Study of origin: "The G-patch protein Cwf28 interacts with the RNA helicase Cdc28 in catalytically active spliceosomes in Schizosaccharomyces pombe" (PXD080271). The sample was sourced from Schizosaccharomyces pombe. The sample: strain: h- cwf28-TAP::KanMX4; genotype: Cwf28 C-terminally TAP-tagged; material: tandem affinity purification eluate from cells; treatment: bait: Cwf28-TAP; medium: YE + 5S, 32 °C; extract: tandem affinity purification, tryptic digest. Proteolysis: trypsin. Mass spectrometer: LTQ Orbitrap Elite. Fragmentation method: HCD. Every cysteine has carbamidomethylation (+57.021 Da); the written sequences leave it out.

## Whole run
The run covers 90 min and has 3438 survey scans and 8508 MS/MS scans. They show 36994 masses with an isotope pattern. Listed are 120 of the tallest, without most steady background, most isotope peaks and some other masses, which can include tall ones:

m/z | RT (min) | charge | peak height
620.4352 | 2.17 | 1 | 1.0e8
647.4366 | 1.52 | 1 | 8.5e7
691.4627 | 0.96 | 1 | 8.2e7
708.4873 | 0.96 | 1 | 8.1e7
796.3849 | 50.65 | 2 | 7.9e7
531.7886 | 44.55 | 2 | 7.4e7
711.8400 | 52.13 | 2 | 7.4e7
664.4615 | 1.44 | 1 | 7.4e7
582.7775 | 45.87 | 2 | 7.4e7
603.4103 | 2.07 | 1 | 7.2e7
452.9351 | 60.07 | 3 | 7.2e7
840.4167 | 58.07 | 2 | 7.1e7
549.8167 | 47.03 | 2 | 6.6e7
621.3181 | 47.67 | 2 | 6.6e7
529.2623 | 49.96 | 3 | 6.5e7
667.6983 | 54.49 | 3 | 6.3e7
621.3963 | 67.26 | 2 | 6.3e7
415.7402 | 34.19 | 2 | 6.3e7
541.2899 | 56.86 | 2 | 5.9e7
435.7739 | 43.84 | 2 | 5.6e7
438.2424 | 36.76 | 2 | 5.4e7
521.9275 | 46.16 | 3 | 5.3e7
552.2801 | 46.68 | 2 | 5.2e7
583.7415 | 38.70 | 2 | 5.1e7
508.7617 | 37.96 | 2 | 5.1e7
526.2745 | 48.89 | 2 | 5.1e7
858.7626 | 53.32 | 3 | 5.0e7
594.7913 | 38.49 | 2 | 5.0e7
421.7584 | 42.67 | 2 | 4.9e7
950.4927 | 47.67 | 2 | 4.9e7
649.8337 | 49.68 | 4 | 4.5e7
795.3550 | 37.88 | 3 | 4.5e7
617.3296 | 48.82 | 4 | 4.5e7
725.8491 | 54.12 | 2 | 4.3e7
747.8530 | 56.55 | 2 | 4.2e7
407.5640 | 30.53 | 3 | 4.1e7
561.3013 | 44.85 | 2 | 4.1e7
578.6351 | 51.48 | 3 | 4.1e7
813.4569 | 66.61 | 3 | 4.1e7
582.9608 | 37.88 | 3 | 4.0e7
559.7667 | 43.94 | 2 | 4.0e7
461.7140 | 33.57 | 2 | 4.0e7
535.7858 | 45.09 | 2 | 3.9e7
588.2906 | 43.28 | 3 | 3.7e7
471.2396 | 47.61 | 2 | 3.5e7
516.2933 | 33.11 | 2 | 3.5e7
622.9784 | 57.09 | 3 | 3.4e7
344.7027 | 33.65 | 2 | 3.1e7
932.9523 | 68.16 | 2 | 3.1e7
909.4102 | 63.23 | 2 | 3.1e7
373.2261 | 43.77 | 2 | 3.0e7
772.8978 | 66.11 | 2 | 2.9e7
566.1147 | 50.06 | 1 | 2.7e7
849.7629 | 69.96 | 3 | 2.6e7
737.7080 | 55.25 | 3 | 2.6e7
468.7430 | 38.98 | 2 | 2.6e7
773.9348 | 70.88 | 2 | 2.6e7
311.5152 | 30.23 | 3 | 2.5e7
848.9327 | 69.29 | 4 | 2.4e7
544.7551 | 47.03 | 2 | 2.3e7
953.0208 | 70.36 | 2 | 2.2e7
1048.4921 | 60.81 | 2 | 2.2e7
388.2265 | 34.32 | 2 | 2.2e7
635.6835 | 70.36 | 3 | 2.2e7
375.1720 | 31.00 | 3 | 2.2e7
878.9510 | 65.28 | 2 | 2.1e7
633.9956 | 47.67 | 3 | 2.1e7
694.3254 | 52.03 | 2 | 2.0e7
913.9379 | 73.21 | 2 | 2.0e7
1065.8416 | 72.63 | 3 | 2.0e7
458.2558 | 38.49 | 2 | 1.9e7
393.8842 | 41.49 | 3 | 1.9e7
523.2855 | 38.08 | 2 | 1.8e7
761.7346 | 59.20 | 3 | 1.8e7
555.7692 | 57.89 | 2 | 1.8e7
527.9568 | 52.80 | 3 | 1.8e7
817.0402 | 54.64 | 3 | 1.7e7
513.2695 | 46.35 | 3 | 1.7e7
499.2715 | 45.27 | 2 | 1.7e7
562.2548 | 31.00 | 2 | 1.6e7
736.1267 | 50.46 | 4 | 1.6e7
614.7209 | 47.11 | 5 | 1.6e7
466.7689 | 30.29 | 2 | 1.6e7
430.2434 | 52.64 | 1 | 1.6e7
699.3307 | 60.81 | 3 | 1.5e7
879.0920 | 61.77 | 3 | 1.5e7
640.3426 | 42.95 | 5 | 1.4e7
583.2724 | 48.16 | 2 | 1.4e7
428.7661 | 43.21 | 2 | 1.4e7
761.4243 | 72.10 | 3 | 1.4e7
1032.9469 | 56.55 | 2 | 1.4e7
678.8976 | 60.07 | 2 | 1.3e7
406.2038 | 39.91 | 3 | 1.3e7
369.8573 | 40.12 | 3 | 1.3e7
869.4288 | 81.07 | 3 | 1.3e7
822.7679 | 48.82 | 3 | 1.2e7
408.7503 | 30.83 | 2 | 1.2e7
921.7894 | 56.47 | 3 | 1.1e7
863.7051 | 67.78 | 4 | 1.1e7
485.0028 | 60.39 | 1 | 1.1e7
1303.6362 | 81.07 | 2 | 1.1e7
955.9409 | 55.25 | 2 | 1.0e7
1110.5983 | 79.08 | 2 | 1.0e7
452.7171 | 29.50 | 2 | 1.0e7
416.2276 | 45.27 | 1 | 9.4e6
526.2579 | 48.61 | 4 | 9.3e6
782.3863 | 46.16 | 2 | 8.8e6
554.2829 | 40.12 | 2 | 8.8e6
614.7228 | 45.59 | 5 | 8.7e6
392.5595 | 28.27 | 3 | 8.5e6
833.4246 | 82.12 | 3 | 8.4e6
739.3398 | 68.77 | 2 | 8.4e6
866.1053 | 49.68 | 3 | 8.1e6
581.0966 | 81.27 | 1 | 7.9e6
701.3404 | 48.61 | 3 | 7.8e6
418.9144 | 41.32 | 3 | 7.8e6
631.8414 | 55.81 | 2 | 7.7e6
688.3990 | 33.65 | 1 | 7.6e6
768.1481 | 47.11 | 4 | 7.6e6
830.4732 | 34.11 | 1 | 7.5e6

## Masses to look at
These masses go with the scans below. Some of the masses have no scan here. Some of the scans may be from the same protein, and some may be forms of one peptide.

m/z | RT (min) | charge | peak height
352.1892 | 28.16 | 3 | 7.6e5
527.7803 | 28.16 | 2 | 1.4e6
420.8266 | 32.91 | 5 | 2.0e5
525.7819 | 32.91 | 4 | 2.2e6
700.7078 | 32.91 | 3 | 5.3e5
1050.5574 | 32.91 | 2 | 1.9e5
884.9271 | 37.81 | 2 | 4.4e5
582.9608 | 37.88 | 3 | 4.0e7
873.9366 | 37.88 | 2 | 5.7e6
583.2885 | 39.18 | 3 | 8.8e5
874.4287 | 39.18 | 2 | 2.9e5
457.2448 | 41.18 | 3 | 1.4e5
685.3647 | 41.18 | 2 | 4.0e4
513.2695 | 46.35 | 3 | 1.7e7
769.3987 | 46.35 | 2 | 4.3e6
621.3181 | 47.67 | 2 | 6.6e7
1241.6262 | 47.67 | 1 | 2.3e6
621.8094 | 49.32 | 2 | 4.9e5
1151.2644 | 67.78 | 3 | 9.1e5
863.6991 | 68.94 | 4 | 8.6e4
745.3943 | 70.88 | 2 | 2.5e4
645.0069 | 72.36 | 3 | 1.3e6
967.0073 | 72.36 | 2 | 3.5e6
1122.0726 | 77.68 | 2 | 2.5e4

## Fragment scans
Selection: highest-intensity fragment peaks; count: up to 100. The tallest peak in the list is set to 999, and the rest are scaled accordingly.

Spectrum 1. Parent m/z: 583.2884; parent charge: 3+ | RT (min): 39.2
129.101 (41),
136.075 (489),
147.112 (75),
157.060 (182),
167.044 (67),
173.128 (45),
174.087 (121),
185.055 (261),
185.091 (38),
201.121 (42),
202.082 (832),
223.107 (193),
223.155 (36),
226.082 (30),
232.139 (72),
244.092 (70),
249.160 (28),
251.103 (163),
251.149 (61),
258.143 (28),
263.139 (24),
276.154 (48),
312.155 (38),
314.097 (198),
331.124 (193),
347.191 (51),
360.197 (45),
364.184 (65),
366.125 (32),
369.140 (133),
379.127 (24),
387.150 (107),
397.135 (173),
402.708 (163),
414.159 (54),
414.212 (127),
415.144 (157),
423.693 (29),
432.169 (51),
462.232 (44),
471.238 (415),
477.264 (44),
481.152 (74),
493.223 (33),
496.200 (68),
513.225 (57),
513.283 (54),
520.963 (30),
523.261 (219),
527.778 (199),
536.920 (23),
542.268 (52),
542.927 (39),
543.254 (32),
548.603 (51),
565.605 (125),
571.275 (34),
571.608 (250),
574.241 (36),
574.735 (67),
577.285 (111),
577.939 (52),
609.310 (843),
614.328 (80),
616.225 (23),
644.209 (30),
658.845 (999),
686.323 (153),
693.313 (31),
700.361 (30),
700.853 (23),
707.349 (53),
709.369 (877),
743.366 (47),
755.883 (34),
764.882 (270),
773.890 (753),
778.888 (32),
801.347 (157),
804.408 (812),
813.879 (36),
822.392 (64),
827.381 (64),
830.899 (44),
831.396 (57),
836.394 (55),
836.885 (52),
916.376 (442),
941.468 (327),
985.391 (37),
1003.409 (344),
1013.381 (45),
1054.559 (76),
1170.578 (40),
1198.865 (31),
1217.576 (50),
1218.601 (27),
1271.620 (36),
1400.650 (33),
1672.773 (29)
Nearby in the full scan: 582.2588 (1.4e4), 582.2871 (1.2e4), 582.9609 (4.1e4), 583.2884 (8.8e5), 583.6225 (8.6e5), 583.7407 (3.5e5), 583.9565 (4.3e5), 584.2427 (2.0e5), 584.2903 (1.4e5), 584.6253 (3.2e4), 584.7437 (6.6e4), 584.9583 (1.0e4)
Matched peaks: 129.101 is y1-H2O, 136.075 is imm(Y), 147.112 is y1, 173.128 is int. TV-CO, 174.087 is a2, 185.055 is b2-NH3, 185.091 is int. PS, 201.121 is int. TV, 202.082 is b2, 223.155 is int. IH-CO, 244.092 is int. NQ[Deamidated], 251.149 is int. IH, 258.143 is y2-H2O, 263.139 is int. VY, 276.154 is y2, 314.097 is b3-NH3, 331.124 is b3, 347.191 is y3, 364.184 is int. TVY, 402.708 is y8++, 414.159 is b4-H2O, 414.212 is int. YIH, 415.144 is b4-NH3, 432.169 is b4, 462.232 is y9-H2O++, 471.238 is y9++, 513.225 is b5-H2O, 513.283 is int. VYIH, 527.778 is y10++, 577.285 is prec-H2O+++, 609.310 is y11++, 658.845 is y12++, 700.361 is y13-H2O++, 700.853 is y13-NH3++, 707.349 is y7, 709.369 is y13++, 764.882 is y14-H2O++, 773.890 is y14++, 804.408 is y8, 822.392 is y15-NH3++, 941.468 is y9, 1054.559 is y10
Matches:
  SNQ[Deamidated]TVYIHPSSSVAEK - 0.99
Source protein: Pre-mRNA-splicing factor ATP-dependent RNA helicase-like protein cdc28 (cdc28, Q10752)

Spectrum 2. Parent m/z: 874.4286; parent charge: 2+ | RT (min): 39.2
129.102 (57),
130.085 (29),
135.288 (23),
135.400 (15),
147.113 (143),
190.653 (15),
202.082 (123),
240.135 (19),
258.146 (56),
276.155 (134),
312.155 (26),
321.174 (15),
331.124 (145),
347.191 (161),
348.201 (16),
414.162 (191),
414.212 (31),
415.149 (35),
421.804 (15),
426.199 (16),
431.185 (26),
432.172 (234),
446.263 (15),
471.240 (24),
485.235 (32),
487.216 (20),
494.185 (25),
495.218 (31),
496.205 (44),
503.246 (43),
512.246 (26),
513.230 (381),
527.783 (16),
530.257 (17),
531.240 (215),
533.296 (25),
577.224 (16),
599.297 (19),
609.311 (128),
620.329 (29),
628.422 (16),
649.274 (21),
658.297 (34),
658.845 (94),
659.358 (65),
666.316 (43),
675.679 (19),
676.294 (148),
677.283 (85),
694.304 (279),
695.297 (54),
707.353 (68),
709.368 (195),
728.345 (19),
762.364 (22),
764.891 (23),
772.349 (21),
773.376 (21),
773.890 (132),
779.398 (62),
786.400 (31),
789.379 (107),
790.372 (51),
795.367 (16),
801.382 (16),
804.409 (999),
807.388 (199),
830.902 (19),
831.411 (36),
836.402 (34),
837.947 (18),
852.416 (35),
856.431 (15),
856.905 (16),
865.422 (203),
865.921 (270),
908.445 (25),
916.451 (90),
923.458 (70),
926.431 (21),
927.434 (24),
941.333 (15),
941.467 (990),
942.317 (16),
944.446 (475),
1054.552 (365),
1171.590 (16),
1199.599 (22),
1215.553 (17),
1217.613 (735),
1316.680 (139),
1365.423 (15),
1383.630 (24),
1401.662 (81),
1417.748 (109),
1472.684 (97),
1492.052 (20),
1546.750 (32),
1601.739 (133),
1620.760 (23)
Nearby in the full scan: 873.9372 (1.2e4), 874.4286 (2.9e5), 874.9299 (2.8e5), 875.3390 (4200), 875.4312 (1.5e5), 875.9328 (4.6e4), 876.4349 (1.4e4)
Same neutral mass as scan 1, in a different charge state and at about the same time. The peaks in common include that scan's y9, y9++, y10, y10++, y11++, y12++, y13++ and y14++.
Matched peaks: 129.102 is y1-H2O, 130.085 is y1-NH3, 147.113 is y1, 202.082 is b2, 258.146 is y2-H2O, 276.155 is y2, 331.124 is b3, 347.191 is y3, 348.201 is int. IHP, 414.162 is b4-H2O, 414.212 is int. YIH, 415.149 is b4-NH3, 432.172 is b4, 446.263 is y4, 471.240 is y9++, 503.246 is a5, 512.246 is b9-H2O++, 513.230 is b5-H2O, 527.783 is y10++, 531.240 is b5, 533.296 is y5, 609.311 is y11++, 620.329 is y6, 658.845 is y12++, 676.294 is b6-H2O, 677.283 is b6-NH3, 694.304 is b6, 707.353 is y7, 709.368 is y13++, 728.345 is b14-NH3++, 764.891 is y14-H2O++, 773.890 is y14++, 779.398 is a7, 786.400 is y8-H2O, 789.379 is b7-H2O, 801.382 is b15++, 804.409 is y8, 807.388 is b7, 865.422 is prec-H2O++, 865.921 is prec-NH3++, 916.451 is a8, 923.458 is y9-H2O, 926.431 is b8-H2O, 927.434 is b8-H2O isotope, 941.467 is y9, 944.446 is b8, 1054.552 is y10, 1199.599 is y11-H2O, 1215.553 is b11, 1217.613 is y11, 1316.680 is y12, 1401.662 is b13, 1601.739 is b15
Matches:
  SNQ[Deamidated]TVYIHPSSSVAEK - 0.99
Source protein: Pre-mRNA-splicing factor ATP-dependent RNA helicase-like protein cdc28 (cdc28, Q10752)

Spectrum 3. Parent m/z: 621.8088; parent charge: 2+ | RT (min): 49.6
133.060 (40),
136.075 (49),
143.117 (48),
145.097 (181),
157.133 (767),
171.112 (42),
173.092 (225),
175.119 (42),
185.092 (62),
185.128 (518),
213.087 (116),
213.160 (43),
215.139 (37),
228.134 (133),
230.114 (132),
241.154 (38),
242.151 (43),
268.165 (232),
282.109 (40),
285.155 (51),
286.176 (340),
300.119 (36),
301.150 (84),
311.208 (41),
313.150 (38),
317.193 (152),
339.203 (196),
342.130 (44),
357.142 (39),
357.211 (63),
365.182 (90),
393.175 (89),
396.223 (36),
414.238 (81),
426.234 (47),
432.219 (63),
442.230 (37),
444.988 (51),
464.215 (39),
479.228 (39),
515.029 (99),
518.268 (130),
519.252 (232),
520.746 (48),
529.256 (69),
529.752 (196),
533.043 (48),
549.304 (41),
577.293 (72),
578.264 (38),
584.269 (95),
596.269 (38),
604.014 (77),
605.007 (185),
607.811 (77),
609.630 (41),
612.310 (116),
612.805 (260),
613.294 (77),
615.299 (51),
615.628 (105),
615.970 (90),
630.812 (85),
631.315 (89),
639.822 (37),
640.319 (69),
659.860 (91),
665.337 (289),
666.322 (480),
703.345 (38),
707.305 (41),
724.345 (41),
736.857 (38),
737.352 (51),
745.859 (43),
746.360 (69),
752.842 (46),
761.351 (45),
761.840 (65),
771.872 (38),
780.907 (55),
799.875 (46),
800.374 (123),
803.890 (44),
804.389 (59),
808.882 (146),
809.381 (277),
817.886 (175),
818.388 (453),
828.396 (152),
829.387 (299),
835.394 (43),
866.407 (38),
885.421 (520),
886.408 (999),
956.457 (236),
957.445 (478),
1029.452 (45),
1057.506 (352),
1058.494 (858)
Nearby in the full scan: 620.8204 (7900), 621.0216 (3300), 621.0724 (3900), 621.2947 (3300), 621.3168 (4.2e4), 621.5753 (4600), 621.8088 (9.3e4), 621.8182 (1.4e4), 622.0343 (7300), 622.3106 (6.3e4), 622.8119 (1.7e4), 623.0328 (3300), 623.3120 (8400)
Matched peaks: 136.075 is imm(Y), 145.097 is int. TA-CO, 157.133 is a2, 173.092 is int. TA, 175.119 is y1, 185.128 is b2, 215.139 is int. IT, 230.114 is int. TAG, 268.165 is b3-H2O, 286.176 is b3, 317.193 is y3, 339.203 is b4-H2O, 357.211 is b4, 393.175 is int. TAGY, 396.223 is b5-H2O, 414.238 is b5, 432.219 is y4, 479.228 is y9++, 519.252 is y5, 520.746 is y10-H2O++, 529.752 is y10++, 549.304 is a6, 577.293 is b6, 612.805 is prec-H2O++, 613.294 is prec-NH3++, 666.322 is y6, 829.387 is y7, 886.408 is y8, 957.445 is y9, 1058.494 is y10
Matches:
  AITAGYFSN[Deamidated]AAR - 0.98
Source protein: Pre-mRNA-splicing factor ATP-dependent RNA helicase-like protein cdc28 (cdc28, Q10752)

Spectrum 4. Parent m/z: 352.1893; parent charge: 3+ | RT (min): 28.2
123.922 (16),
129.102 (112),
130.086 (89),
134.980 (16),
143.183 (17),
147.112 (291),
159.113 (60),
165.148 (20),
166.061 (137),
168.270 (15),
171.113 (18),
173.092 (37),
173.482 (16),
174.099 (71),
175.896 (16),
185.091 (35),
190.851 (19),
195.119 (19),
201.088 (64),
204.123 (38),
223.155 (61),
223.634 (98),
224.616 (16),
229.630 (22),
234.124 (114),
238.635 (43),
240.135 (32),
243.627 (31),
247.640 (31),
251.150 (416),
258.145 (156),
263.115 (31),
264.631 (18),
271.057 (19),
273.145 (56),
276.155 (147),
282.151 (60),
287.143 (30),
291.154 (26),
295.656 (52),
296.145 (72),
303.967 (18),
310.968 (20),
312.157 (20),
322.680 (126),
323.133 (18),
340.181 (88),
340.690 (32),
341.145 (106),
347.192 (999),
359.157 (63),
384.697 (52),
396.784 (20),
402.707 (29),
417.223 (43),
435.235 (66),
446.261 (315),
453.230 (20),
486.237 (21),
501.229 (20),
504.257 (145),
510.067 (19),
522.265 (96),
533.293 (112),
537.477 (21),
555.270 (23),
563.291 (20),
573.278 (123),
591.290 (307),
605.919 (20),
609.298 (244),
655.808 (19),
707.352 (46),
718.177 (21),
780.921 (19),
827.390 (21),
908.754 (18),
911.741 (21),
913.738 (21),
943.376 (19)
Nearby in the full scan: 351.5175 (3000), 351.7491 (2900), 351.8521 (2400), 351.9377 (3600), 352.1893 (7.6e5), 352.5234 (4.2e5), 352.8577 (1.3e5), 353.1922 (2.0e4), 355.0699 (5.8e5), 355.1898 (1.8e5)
Against scan 2, this peptide measures about 693.30 Da lighter. Recurring here: scan 2's y1, y2, y3, y4, y5 and y7. Moved by the same mass: that scan's b8 to 251.150 (b2 here), b11 to 522.265 (b5 here).
Matched peaks: 129.102 is y1-H2O, 130.086 is y1-NH3, 147.112 is y1, 171.113 is int. VA, 173.092 is int. AE-CO, 174.099 is y3++, 185.091 is int. PS, 201.088 is int. AE, 223.155 is a2, 223.634 is y4++, 251.150 is b2, 258.145 is y2-H2O, 276.155 is y2, 296.145 is b6-H2O++, 347.192 is y3, 359.157 is int. PSSS, 402.707 is y8++, 417.223 is b4-H2O, 435.235 is b4, 446.261 is y4, 504.257 is b5-H2O, 522.265 is b5, 533.293 is y5, 591.290 is b6-H2O, 609.298 is b6, 707.352 is y7
Matches:
  IHPSSSVAEK - 0.99
Source protein: Pre-mRNA-splicing factor ATP-dependent RNA helicase-like protein cdc28 (cdc28, Q10752)

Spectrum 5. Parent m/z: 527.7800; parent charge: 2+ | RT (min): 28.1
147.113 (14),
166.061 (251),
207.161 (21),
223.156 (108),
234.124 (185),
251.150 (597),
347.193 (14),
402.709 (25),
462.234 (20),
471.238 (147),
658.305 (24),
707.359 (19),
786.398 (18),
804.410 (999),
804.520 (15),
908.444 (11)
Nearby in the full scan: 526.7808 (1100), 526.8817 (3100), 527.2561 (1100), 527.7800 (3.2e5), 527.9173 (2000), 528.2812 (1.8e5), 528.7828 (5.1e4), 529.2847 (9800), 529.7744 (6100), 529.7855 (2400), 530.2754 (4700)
The same neutral mass as scan 4, in a different charge state and at about the same time. Shared peaks include that scan's b2, y1, y3, y7 and y8++.
Matched peaks: 147.113 is y1, 223.156 is a2, 251.150 is b2, 347.193 is y3, 402.709 is y8++, 462.234 is y9-H2O++, 471.238 is y9++, 707.359 is y7, 786.398 is y8-H2O, 804.410 is y8, 908.444 is b9
Matches:
  IHPSSSVAEK - 0.99
Source protein: Pre-mRNA-splicing factor ATP-dependent RNA helicase-like protein cdc28 (cdc28, Q10752)

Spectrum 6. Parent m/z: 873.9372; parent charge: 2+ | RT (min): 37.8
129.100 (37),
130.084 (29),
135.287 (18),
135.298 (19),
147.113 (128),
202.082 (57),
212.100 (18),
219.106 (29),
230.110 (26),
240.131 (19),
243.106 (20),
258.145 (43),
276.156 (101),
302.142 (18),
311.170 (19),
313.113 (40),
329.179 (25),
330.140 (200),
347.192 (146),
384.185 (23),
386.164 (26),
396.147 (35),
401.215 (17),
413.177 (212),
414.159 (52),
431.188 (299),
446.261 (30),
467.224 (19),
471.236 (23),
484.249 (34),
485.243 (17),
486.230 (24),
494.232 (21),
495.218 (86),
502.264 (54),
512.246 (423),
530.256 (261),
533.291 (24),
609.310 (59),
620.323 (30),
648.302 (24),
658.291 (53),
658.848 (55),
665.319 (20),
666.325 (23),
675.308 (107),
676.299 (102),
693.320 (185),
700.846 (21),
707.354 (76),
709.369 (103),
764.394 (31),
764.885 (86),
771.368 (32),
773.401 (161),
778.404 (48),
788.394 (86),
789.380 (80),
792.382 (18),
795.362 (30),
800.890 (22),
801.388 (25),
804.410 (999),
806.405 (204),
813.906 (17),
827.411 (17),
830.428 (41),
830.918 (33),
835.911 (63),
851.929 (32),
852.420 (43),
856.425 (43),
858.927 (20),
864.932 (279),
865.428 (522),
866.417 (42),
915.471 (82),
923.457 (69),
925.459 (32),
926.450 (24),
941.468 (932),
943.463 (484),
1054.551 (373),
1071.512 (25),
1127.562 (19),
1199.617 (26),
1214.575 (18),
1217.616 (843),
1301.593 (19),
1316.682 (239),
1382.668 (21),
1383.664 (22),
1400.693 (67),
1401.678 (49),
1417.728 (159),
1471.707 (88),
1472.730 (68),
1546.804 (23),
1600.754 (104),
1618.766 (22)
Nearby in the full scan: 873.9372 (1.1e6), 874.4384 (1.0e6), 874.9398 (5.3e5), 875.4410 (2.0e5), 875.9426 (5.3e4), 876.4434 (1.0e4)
Against scan 2, the neutral mass is about 0.98 Da lighter. Shared peaks include scan 2's y9, y9++, y10, y11, y11++, y12, y12++ and y13++. Moved by the same mass: scan 2's b3 to 330.140, b4 to 431.188, b5 to 530.256, b6 to 693.320, b7 to 806.405.
Matched peaks: 130.084 is y1-NH3, 147.113 is y1, 202.082 is b2, 258.145 is y2-H2O, 276.156 is y2, 302.142 is a3, 313.113 is b3-NH3, 329.179 is y3-H2O, 330.140 is b3, 347.192 is y3, 413.177 is b4-H2O, 414.159 is b4-NH3, 431.188 is b4, 446.261 is y4, 471.236 is y9++, 502.264 is a5, 512.246 is b5-H2O, 530.256 is b5, 533.291 is y5, 609.310 is y11++, 620.323 is y6, 658.848 is y12++, 675.308 is b6-H2O, 676.299 is b6-NH3, 693.320 is b6, 700.846 is b13++, 707.354 is y7, 709.369 is y13++, 764.394 is y14-H2O++, 764.885 is y14-NH3++, 773.401 is y14++, 778.404 is a7, 788.394 is b7-H2O, 789.380 is b7-NH3, 800.890 is b15++, 801.388 is b15++ isotope, 804.410 is y8, 806.405 is b7, 830.428 is y15++, 864.932 is prec-H2O++, 865.428 is prec-NH3++, 915.471 is a8, 923.457 is y9-H2O, 925.459 is b8-H2O, 941.468 is y9, 943.463 is b8, 1054.551 is y10, 1199.617 is y11-H2O, 1214.575 is b11, 1217.616 is y11, 1316.682 is y12, 1382.668 is b13-H2O, 1383.664 is b13-NH3, 1400.693 is b13, 1417.728 is y13, 1471.707 is b14, 1600.754 is b15
Matches:
  SNQTVYIHPSSSVAEK - 0.99
Source protein: Pre-mRNA-splicing factor ATP-dependent RNA helicase-like protein cdc28 (cdc28, Q10752)

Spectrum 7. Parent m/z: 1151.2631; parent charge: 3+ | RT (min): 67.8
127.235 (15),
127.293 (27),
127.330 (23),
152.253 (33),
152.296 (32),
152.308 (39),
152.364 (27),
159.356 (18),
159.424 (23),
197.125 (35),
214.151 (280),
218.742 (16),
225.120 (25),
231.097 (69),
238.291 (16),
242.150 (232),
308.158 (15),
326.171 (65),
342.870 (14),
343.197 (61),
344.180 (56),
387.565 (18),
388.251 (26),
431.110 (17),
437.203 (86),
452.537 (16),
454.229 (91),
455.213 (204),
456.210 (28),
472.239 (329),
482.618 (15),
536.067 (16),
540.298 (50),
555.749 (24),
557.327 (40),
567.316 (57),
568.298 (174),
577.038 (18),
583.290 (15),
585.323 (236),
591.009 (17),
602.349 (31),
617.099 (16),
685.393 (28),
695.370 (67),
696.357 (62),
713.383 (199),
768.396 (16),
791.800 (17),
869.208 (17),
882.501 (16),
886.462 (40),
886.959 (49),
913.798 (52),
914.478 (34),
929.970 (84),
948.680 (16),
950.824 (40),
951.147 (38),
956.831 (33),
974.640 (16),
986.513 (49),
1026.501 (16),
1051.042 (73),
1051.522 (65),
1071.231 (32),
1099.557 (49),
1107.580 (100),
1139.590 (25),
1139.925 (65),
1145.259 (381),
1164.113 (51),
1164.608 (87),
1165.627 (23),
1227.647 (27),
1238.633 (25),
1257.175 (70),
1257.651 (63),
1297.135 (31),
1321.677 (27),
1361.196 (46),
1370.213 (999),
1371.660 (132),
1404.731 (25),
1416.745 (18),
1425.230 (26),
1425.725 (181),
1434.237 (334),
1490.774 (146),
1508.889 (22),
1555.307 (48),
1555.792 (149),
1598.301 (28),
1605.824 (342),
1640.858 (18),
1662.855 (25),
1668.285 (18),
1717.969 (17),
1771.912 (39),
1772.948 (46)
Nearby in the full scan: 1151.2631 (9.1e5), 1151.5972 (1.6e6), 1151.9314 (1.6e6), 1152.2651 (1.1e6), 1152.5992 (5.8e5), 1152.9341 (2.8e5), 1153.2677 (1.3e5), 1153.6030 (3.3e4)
Matched peaks: 214.151 is a2, 225.120 is b2-NH3, 231.097 is int. TE, 242.150 is b2, 326.171 is b3-NH3, 343.197 is b3, 344.180 is int. ITE, 388.251 is y3, 454.229 is b4-H2O, 455.213 is b4-NH3, 472.239 is b4, 557.327 is a5, 567.316 is b5-H2O, 568.298 is b5-NH3, 585.323 is b5, 695.370 is b6-H2O, 696.357 is b6-NH3, 713.383 is b6, 768.396 is int. PEWLLE, 886.462 is y14++, 886.959 is y14++ isotope, 929.970 is y15++, 986.513 is y16++, 1051.042 is y17++, 1099.557 is y9, 1107.580 is y18++, 1145.259 is prec-H2O+++, 1164.113 is y19++, 1164.608 is y19++ isotope, 1227.647 is y10, 1238.633 is b10, 1257.175 is y20++, 1321.677 is y21++, 1361.196 is y22-H2O++, 1370.213 is y22++, 1425.230 is y23-H2O++, 1425.725 is y23-NH3++, 1434.237 is y23++, 1490.774 is y24++, 1555.307 is y25++, 1605.824 is y26++, 1662.855 is b14-H2O, 1771.912 is y14
Matches:
  QITEIQPEWLLEISPHYFKPENIEELQK - 0.99
Source protein: Pre-mRNA-splicing factor ATP-dependent RNA helicase-like protein cdc28 (cdc28, Q10752)

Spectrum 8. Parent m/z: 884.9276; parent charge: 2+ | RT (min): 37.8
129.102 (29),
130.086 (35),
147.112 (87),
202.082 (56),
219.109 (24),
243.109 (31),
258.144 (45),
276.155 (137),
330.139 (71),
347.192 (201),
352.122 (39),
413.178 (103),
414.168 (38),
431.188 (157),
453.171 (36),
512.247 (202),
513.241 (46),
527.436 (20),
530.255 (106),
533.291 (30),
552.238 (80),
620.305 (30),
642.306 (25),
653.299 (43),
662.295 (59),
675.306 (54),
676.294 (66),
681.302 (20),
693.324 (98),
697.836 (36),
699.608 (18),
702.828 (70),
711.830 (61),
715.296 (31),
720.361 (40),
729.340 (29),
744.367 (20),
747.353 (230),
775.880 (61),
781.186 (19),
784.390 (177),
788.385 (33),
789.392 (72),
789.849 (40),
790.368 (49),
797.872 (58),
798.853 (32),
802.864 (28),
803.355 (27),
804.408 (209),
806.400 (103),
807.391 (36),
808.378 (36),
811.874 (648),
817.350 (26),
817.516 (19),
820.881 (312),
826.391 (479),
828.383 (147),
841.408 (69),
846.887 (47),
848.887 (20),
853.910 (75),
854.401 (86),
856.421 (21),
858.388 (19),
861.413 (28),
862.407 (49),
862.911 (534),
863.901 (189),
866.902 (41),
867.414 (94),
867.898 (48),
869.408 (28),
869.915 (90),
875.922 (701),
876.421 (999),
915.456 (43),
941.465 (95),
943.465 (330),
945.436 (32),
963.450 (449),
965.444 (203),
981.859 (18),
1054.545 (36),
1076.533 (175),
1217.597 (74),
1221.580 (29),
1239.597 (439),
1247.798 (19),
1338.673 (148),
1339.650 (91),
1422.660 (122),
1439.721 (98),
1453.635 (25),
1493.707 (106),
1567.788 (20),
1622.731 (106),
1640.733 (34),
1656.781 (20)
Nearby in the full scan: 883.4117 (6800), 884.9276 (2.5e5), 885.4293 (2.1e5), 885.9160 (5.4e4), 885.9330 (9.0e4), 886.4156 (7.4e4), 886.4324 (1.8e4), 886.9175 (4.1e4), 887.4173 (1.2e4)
Matched peaks: -
Matches: unassigned

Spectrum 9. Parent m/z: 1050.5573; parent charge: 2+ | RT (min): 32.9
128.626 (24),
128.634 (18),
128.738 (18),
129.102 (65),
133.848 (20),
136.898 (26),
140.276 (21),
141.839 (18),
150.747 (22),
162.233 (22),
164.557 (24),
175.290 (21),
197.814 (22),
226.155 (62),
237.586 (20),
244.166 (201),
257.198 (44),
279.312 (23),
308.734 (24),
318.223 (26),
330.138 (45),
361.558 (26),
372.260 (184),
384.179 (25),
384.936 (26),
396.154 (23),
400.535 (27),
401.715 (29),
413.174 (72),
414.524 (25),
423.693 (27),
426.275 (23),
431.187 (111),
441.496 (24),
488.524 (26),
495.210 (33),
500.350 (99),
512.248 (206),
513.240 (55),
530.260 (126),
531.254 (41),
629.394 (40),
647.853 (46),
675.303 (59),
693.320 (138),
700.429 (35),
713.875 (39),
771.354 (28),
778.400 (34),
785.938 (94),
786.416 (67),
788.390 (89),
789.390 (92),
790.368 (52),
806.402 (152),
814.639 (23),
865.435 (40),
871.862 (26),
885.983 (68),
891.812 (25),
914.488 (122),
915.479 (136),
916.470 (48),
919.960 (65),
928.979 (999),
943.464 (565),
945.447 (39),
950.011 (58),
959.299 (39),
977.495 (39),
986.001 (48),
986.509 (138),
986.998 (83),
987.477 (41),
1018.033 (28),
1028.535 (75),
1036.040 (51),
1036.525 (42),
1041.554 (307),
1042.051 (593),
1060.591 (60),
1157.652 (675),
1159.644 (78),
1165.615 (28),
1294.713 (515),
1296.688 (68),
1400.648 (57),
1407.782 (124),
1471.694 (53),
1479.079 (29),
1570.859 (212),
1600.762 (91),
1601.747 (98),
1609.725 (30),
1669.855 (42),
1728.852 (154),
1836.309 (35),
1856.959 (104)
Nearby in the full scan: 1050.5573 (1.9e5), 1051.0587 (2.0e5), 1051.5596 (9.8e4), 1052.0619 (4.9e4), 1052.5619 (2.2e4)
Relative to scan 6, the neutral mass is about 353.24 Da heavier. Shared peaks include scan 6's b3, b4, b5, b6, b7, b8, b14 and b15. Shifted by that mass, divided by the ion's charge: that scan's b15++ to 977.495 (b18++ here), y1 to 500.350 (y4 here), y2 to 629.394 (y5 here), y3 to 700.429 (y6 here), y7 to 1060.591 (y10 here).
Matched peaks: 129.102 is y1-H2O, 226.155 is y2-H2O, 244.166 is y2, 257.198 is int. KK, 330.138 is b3, 372.260 is y3, 413.174 is b4-H2O, 431.187 is b4, 500.350 is y4, 512.248 is b5-H2O, 513.240 is b5-NH3, 530.260 is b5, 629.394 is y5, 647.853 is y12++, 675.303 is b6-H2O, 693.320 is b6, 700.429 is y6, 785.938 is y14++, 788.390 is b7-H2O, 789.390 is b7-NH3, 806.402 is b7, 885.983 is y16++, 919.960 is b17-H2O++, 928.979 is b17++, 943.464 is b8, 950.011 is y17++, 977.495 is b18++, 1041.554 is prec-H2O++, 1042.051 is prec-NH3++, 1060.591 is y10, 1157.652 is y11, 1294.713 is y12, 1407.782 is y13, 1471.694 is b14, 1570.859 is y14, 1600.762 is b15, 1728.852 is b16, 1856.959 is b17
Matches:
  SNQTVYIHPSSSVAEKKPK - 0.99
Source protein: Pre-mRNA-splicing factor ATP-dependent RNA helicase-like protein cdc28 (cdc28, Q10752)

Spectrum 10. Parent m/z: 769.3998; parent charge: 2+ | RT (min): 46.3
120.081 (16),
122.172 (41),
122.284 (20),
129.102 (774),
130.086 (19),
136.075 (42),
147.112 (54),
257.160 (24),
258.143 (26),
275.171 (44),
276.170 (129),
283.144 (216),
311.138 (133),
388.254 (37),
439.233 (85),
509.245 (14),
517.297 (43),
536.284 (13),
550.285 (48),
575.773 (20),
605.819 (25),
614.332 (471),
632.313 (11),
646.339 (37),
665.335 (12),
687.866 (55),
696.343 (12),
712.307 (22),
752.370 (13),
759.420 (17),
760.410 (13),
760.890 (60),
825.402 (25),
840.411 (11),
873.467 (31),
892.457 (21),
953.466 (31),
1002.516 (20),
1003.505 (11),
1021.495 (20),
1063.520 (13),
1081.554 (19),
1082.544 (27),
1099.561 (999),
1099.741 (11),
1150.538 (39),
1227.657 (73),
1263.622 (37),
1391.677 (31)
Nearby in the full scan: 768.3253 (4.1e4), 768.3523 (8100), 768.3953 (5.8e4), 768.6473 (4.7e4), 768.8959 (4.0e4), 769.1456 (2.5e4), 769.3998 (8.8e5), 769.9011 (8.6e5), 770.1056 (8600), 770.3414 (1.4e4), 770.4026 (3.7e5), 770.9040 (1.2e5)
Against scan 7, this peptide measures about 1913.98 Da lighter. Recurring here: that scan's y3, y9 and y10.
Matched peaks: 120.081 is imm(F), 129.102 is y1-H2O, 130.086 is y1-NH3, 136.075 is imm(Y), 147.112 is y1, 257.160 is y2-H2O, 258.143 is y2-NH3, 275.171 is y2, 276.170 is int. FK, 283.144 is a2, 311.138 is b2, 388.254 is y3, 439.233 is b3, 517.297 is y4, 536.284 is b4, 550.285 is y9++, 575.773 is b9++, 605.819 is y10-NH3++, 614.332 is y10++, 632.313 is b10++, 646.339 is y5, 687.866 is y11++, 696.343 is b11++, 759.420 is y6, 760.890 is prec-NH3++, 873.467 is y7, 892.457 is b7, 1002.516 is y8, 1021.495 is b8, 1081.554 is y9-H2O, 1082.544 is y9-NH3, 1099.561 is y9, 1150.538 is b9, 1227.657 is y10, 1263.622 is b10, 1391.677 is b11
Matches:
  YFKPENIEELQK - 0.99
Source protein: Pre-mRNA-splicing factor ATP-dependent RNA helicase-like protein cdc28 (cdc28, Q10752)

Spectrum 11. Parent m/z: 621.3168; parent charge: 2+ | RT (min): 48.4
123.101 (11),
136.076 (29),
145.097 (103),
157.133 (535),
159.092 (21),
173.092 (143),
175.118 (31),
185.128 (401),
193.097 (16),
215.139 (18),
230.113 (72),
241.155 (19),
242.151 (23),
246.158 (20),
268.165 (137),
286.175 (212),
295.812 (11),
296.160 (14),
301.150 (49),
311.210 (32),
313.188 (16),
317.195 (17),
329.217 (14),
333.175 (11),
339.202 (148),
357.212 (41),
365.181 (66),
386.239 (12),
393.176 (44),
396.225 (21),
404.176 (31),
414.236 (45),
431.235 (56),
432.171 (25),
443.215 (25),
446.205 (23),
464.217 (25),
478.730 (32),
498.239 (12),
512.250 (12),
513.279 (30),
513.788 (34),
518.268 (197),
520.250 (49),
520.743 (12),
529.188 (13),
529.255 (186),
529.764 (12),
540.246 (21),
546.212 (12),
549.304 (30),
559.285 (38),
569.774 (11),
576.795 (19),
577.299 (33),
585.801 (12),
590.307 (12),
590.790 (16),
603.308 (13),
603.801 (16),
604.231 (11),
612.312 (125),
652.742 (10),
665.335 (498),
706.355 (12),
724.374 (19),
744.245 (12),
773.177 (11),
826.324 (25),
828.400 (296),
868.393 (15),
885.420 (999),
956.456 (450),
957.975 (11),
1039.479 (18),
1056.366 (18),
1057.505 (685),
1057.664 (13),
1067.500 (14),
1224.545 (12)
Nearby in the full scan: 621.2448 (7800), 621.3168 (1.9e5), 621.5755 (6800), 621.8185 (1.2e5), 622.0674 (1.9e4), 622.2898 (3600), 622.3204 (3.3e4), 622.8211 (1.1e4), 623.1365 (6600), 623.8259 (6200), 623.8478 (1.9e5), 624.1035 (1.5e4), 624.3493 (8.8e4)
Relative to scan 3, the neutral mass is about 0.98 Da lighter. Recurring here: that scan's b2, b3, b4, b5, b6, y1 and y3. Shifted by that mass: scan 3's y4 to 431.235, y5 to 518.268, y6 to 665.335, y7 to 828.400, y8 to 885.420.
Matched peaks: 136.076 is imm(Y), 145.097 is int. TA-CO, 157.133 is a2, 173.092 is int. TA, 175.118 is y1, 185.128 is b2, 215.139 is int. IT, 230.113 is int. TAG, 246.158 is y2, 268.165 is b3-H2O, 286.175 is b3, 317.195 is y3, 329.217 is a4, 333.175 is y6++, 339.202 is b4-H2O, 357.212 is b4, 386.239 is a5, 393.176 is int. TAGY, 396.225 is b5-H2O, 414.236 is b5, 431.235 is y4, 443.215 is y8++, 478.730 is y9++, 518.268 is y5, 520.250 is y10-H2O++, 520.743 is y10-NH3++, 529.255 is y10++, 549.304 is a6, 559.285 is b6-H2O, 576.795 is y11-H2O++, 577.299 is b6, 585.801 is y11++, 612.312 is prec-H2O++, 665.335 is y6, 706.355 is b7-H2O, 724.374 is b7, 828.400 is y7, 868.393 is y8-NH3, 885.420 is y8, 956.456 is y9, 1039.479 is y10-H2O, 1057.505 is y10, 1067.500 is b11
Matches:
  AITAGYFSNAAR - 0.99
Source protein: Pre-mRNA-splicing factor ATP-dependent RNA helicase-like protein cdc28 (cdc28, Q10752)

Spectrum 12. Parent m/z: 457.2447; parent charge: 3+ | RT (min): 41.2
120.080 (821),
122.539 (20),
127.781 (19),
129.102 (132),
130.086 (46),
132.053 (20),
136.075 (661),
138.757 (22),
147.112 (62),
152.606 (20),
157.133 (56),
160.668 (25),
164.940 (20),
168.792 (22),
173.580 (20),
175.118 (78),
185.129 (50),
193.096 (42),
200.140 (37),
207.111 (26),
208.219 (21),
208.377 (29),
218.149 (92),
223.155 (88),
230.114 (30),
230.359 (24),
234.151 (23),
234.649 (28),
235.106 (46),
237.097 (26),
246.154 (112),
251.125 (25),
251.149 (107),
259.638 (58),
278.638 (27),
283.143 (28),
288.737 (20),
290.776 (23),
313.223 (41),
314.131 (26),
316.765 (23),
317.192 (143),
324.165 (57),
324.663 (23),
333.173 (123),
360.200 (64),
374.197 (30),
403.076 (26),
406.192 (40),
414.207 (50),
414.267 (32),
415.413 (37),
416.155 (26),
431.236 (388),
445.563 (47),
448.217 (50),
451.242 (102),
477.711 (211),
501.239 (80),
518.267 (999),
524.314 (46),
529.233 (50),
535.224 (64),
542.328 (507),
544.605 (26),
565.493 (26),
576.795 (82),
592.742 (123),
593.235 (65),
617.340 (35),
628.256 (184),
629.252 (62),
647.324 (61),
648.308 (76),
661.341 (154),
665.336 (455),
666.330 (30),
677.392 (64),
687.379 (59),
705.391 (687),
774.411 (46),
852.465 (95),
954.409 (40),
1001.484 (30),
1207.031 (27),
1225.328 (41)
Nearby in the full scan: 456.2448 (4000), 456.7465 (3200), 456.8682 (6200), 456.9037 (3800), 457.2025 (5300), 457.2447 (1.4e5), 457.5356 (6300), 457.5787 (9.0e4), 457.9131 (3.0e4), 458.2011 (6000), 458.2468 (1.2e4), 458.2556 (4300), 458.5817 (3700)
Relative to scan 11, the neutral mass is about 128.09 Da heavier. The peaks in common include scan 11's y1, y2, y3, y4, y5, y6 and y6++. Shifted by that mass: that scan's b2 to 313.223 (b3 here), b3 to 414.267 (b4 here), b5 to 542.328 (b6 here), b6 to 705.391 (b7 here), b7 to 852.465 (b8 here).
Matched peaks: 120.080 is imm(F), 136.075 is imm(Y), 157.133 is int. AI-CO, 175.118 is y1, 185.129 is int. AI, 200.140 is b2, 207.111 is int. FS-CO, 230.114 is int. TAG, 234.151 is b5-H2O++, 235.106 is int. FS, 246.154 is y2, 251.125 is y5-NH3++, 259.638 is y5++, 313.223 is b3, 317.192 is y3, 324.165 is y6-H2O++, 324.663 is y6-NH3++, 333.173 is y6++, 406.192 is y7-NH3++, 414.207 is y4-NH3, 414.267 is b4, 431.236 is y4, 451.242 is prec-H2O+++, 501.239 is y5-NH3, 518.267 is y5, 524.314 is b6-H2O, 542.328 is b6, 576.795 is y11-H2O++, 647.324 is y6-H2O, 648.308 is y6-NH3, 665.336 is y6, 677.392 is a7, 687.379 is b7-H2O, 705.391 is b7, 852.465 is b8
Matches:
  KAITAGYFSNAAR - 0.99
Source protein: Pre-mRNA-splicing factor ATP-dependent RNA helicase-like protein cdc28 (cdc28, Q10752)

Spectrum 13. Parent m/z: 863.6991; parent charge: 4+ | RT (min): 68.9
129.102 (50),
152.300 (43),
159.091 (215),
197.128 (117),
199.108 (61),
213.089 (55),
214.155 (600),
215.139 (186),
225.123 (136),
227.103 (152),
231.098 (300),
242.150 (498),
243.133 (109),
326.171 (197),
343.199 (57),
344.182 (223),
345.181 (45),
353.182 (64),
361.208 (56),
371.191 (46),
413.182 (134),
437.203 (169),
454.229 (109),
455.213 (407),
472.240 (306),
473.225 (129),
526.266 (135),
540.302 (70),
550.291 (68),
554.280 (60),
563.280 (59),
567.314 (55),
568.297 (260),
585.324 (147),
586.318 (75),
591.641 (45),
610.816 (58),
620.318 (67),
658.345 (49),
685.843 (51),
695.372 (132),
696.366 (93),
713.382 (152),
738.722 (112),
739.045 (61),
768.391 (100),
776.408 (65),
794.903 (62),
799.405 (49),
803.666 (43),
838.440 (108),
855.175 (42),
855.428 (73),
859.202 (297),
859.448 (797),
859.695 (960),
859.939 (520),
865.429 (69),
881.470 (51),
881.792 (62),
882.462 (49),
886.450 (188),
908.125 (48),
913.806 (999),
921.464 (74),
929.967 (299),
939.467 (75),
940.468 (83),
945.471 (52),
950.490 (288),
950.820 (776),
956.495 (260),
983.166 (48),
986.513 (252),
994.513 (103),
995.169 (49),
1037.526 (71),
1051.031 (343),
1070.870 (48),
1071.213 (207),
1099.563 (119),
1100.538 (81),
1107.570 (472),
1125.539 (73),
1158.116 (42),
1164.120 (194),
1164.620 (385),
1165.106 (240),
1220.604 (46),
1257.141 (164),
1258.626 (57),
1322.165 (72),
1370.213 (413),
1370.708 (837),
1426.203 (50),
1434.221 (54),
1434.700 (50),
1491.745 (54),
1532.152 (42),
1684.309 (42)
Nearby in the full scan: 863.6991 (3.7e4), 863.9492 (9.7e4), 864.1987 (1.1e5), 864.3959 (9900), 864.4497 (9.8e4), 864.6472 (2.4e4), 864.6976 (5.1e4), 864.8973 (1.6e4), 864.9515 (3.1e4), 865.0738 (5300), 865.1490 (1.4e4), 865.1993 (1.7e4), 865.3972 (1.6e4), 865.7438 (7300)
The same neutral mass as scan 7, at another charge. Shared peaks include scan 7's y14++, y15++, y16++, y17++, y18++, y19++, y22++ and y23++.
Matched peaks: 129.102 is y1-H2O, 159.091 is imm(W), 197.128 is int. IT-H2O, 199.108 is int. PE-CO, 213.089 is int. TE-H2O, 214.155 is a2, 215.139 is int. IT, 225.123 is b2-NH3, 227.103 is int. PE, 231.098 is int. TE, 242.150 is b2, 243.133 is int. EI, 326.171 is b3-NH3, 343.199 is b3, 344.182 is int. ITE, 353.182 is int. EIQ-H2O, 371.191 is int. EIQ, 413.182 is int. PEW, 454.229 is b4-H2O, 455.213 is b4-NH3, 472.240 is b4, 526.266 is int. PEWL, 550.291 is y9++, 567.314 is b5-H2O, 568.297 is b5-NH3, 585.324 is b5, 620.318 is y15+++, 695.372 is b6-H2O, 696.366 is b6-NH3, 713.382 is b6, 738.722 is y18+++, 768.391 is int. PEWLLE, 776.408 is y19+++, 838.440 is y20+++, 859.202 is prec-H2O++++, 859.448 is prec-NH3++++, 859.695 is prec-NH3++++ isotope, 859.939 is prec-NH3++++ 2nd isotope, 881.470 is y21+++, 886.450 is y14++, 913.806 is y22+++, 921.464 is b8-H2O, 929.967 is y15++, 939.467 is b8, 940.468 is b8 isotope, 956.495 is y23+++, 986.513 is y16++, 1051.031 is y17++, 1070.870 is y26+++, 1099.563 is y9, 1107.570 is y18++, 1125.539 is b9, 1164.120 is y19++, 1164.620 is y19++ isotope, 1257.141 is y20++, 1370.213 is y22++, 1370.708 is y22++ isotope, 1434.221 is y23++
Matches:
  QITEIQPEWLLEISPHYFKPENIEELQK - 0.99
Source protein: Pre-mRNA-splicing factor ATP-dependent RNA helicase-like protein cdc28 (cdc28, Q10752)

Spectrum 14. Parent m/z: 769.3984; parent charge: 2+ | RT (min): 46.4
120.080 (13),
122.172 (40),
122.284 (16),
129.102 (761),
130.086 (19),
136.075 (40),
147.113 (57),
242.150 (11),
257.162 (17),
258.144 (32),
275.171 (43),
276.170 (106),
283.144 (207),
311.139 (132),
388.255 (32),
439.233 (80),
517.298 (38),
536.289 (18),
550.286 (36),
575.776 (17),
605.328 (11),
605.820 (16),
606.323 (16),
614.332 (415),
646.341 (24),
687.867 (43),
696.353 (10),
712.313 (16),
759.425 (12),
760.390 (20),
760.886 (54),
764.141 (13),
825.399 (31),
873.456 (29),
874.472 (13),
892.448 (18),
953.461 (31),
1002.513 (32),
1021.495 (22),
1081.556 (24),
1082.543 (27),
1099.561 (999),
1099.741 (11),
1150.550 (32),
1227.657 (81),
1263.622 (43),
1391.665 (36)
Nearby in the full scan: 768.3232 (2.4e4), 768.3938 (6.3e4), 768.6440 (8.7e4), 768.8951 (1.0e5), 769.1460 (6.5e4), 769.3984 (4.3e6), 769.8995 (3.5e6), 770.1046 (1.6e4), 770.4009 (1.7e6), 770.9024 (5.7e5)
The same precursor as scan 10 and at about the same time. Recurring here: scan 10's y5, y6, y8, y9, y9++, y10, y10++ and y11++.
Matched peaks: 120.080 is imm(F), 129.102 is y1-H2O, 130.086 is y1-NH3, 136.075 is imm(Y), 147.113 is y1, 242.150 is int. LQ, 257.162 is y2-H2O, 258.144 is y2-NH3, 275.171 is y2, 276.170 is int. FK, 283.144 is a2, 311.139 is b2, 388.255 is y3, 439.233 is b3, 517.298 is y4, 536.289 is b4, 550.286 is y9++, 575.776 is b9++, 605.328 is y10-H2O++, 605.820 is y10-NH3++, 606.323 is y10-NH3++ isotope, 614.332 is y10++, 646.341 is y5, 687.867 is y11++, 712.313 is int. PENIEE, 759.425 is y6, 760.390 is prec-H2O++, 760.886 is prec-NH3++, 892.448 is b7, 1002.513 is y8, 1021.495 is b8, 1081.556 is y9-H2O, 1082.543 is y9-NH3, 1099.561 is y9, 1150.550 is b9, 1227.657 is y10, 1263.622 is b10
Matches:
  YFKPENIEELQK - 0.99
Source protein: Pre-mRNA-splicing factor ATP-dependent RNA helicase-like protein cdc28 (cdc28, Q10752)

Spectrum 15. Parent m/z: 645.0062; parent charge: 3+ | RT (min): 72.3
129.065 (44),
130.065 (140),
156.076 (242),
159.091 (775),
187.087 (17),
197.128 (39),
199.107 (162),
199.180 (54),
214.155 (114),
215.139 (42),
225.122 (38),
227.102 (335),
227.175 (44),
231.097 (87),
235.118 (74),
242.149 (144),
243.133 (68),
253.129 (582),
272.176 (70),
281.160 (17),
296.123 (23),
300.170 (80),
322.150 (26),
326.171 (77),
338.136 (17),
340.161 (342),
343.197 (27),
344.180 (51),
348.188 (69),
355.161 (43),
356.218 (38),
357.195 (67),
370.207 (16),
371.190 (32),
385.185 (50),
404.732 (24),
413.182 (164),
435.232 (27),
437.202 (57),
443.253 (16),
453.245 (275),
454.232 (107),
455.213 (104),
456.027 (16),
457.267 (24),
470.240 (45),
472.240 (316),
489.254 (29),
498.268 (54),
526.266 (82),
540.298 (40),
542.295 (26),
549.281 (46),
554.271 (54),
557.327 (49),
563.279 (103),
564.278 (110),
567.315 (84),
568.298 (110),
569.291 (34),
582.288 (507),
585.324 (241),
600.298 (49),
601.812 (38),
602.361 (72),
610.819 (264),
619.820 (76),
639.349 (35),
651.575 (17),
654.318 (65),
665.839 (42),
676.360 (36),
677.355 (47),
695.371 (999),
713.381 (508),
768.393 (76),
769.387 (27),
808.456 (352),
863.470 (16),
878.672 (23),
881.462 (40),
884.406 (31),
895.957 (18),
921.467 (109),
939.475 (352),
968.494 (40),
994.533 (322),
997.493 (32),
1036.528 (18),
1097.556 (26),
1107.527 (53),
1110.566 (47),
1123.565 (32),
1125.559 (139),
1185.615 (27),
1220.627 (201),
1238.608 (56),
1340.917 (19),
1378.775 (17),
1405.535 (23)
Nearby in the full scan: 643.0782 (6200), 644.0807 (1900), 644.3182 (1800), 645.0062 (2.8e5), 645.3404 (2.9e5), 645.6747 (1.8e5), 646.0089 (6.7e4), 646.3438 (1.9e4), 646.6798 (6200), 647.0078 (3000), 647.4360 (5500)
Relative to scan 13, this peptide measures about 1518.77 Da lighter. The peaks in common include scan 13's b2, b3, b4, b5, b6, b8 and b9. Moved by the same mass, divided by the ion's charge: that scan's y18++ to 348.188 (y6++ here), y19++ to 404.732 (y7++ here), y22++ to 610.819 (y10++ here).
Matched peaks: 156.076 is y1, 159.091 is imm(W), 197.128 is int. IT-H2O, 199.107 is int. PE-CO, 199.180 is int. LL-CO, 214.155 is a2, 215.139 is int. IT, 225.122 is b2-NH3, 227.102 is int. PE, 227.175 is int. LL, 231.097 is int. TE, 235.118 is y2-H2O, 242.149 is b2, 243.133 is int. EI, 253.129 is y2, 272.176 is int. WL-CO, 300.170 is int. WL, 322.150 is y3-H2O, 326.171 is b3-NH3, 340.161 is y3, 343.197 is b3, 344.180 is int. ITE, 348.188 is y6++, 355.161 is int. QPE, 356.218 is int. LLE, 371.190 is int. EIQ, 404.732 is y7++, 413.182 is int. PEW, 435.232 is y4-H2O, 453.245 is y4, 454.232 is b4-H2O, 455.213 is b4-NH3, 457.267 is int. ITEI, 472.240 is b4, 526.266 is int. PEWL, 542.295 is int. EWLL, 557.327 is a5, 564.278 is y5-H2O, 567.315 is b5-H2O, 568.298 is b5-NH3, 582.288 is y5, 585.324 is b5, 601.812 is y10-H2O++, 610.819 is y10++, 639.349 is int. PEWLL, 665.839 is y11-H2O++, 677.355 is y6-H2O, 695.371 is y6, 713.381 is b6, 768.393 is int. PEWLLE, 808.456 is y7, 921.467 is b8-H2O, 939.475 is b8, 994.533 is y8, 1097.556 is a9, 1125.559 is b9, 1220.627 is y10
Matches:
  QITEIQPEWLLEISPH - 0.99
Source protein: Pre-mRNA-splicing factor ATP-dependent RNA helicase-like protein cdc28 (cdc28, Q10752)

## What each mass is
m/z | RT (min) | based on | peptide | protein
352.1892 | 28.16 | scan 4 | IHPSSSVAEK | cdc28
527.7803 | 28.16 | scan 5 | IHPSSSVAEK | cdc28
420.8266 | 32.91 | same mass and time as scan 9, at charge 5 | SNQTVYIHPSSSVAEKKPK | cdc28
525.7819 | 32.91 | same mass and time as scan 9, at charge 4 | SNQTVYIHPSSSVAEKKPK | cdc28
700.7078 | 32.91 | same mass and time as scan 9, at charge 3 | SNQTVYIHPSSSVAEKKPK | cdc28
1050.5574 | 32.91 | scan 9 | SNQTVYIHPSSSVAEKKPK | cdc28
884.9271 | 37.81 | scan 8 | unassigned | -
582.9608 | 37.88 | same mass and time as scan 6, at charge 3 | SNQTVYIHPSSSVAEK | cdc28
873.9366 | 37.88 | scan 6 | SNQTVYIHPSSSVAEK | cdc28
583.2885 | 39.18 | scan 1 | SNQ[Deamidated]TVYIHPSSSVAEK | cdc28
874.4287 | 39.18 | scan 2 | SNQ[Deamidated]TVYIHPSSSVAEK | cdc28
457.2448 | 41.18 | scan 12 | KAITAGYFSNAAR | cdc28
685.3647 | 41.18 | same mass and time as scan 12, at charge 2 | KAITAGYFSNAAR | cdc28
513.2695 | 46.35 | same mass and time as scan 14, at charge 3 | YFKPENIEELQK | cdc28
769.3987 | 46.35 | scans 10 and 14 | YFKPENIEELQK | cdc28
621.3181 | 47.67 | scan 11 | AITAGYFSNAAR | cdc28
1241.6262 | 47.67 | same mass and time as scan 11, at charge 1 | AITAGYFSNAAR | cdc28
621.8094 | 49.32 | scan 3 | AITAGYFSN[Deamidated]AAR | cdc28
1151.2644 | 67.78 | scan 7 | QITEIQPEWLLEISPHYFKPENIEELQK | cdc28
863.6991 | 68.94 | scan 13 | QITEIQPEWLLEISPHYFKPENIEELQK | cdc28
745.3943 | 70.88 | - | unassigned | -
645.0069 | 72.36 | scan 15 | QITEIQPEWLLEISPH | cdc28
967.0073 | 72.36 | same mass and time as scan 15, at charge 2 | QITEIQPEWLLEISPH | cdc28
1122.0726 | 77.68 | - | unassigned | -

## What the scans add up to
- Scans 1, 2, 3, 4, 5, 6, 7, 9, 10, 11, 12, 13, 14 and 15: 8 peptides of Pre-mRNA-splicing factor ATP-dependent RNA helicase-like protein cdc28 (cdc28, Q10752). These scans cover residues 961-973, 986-1004 and 1021-1048 of its 1055 residues.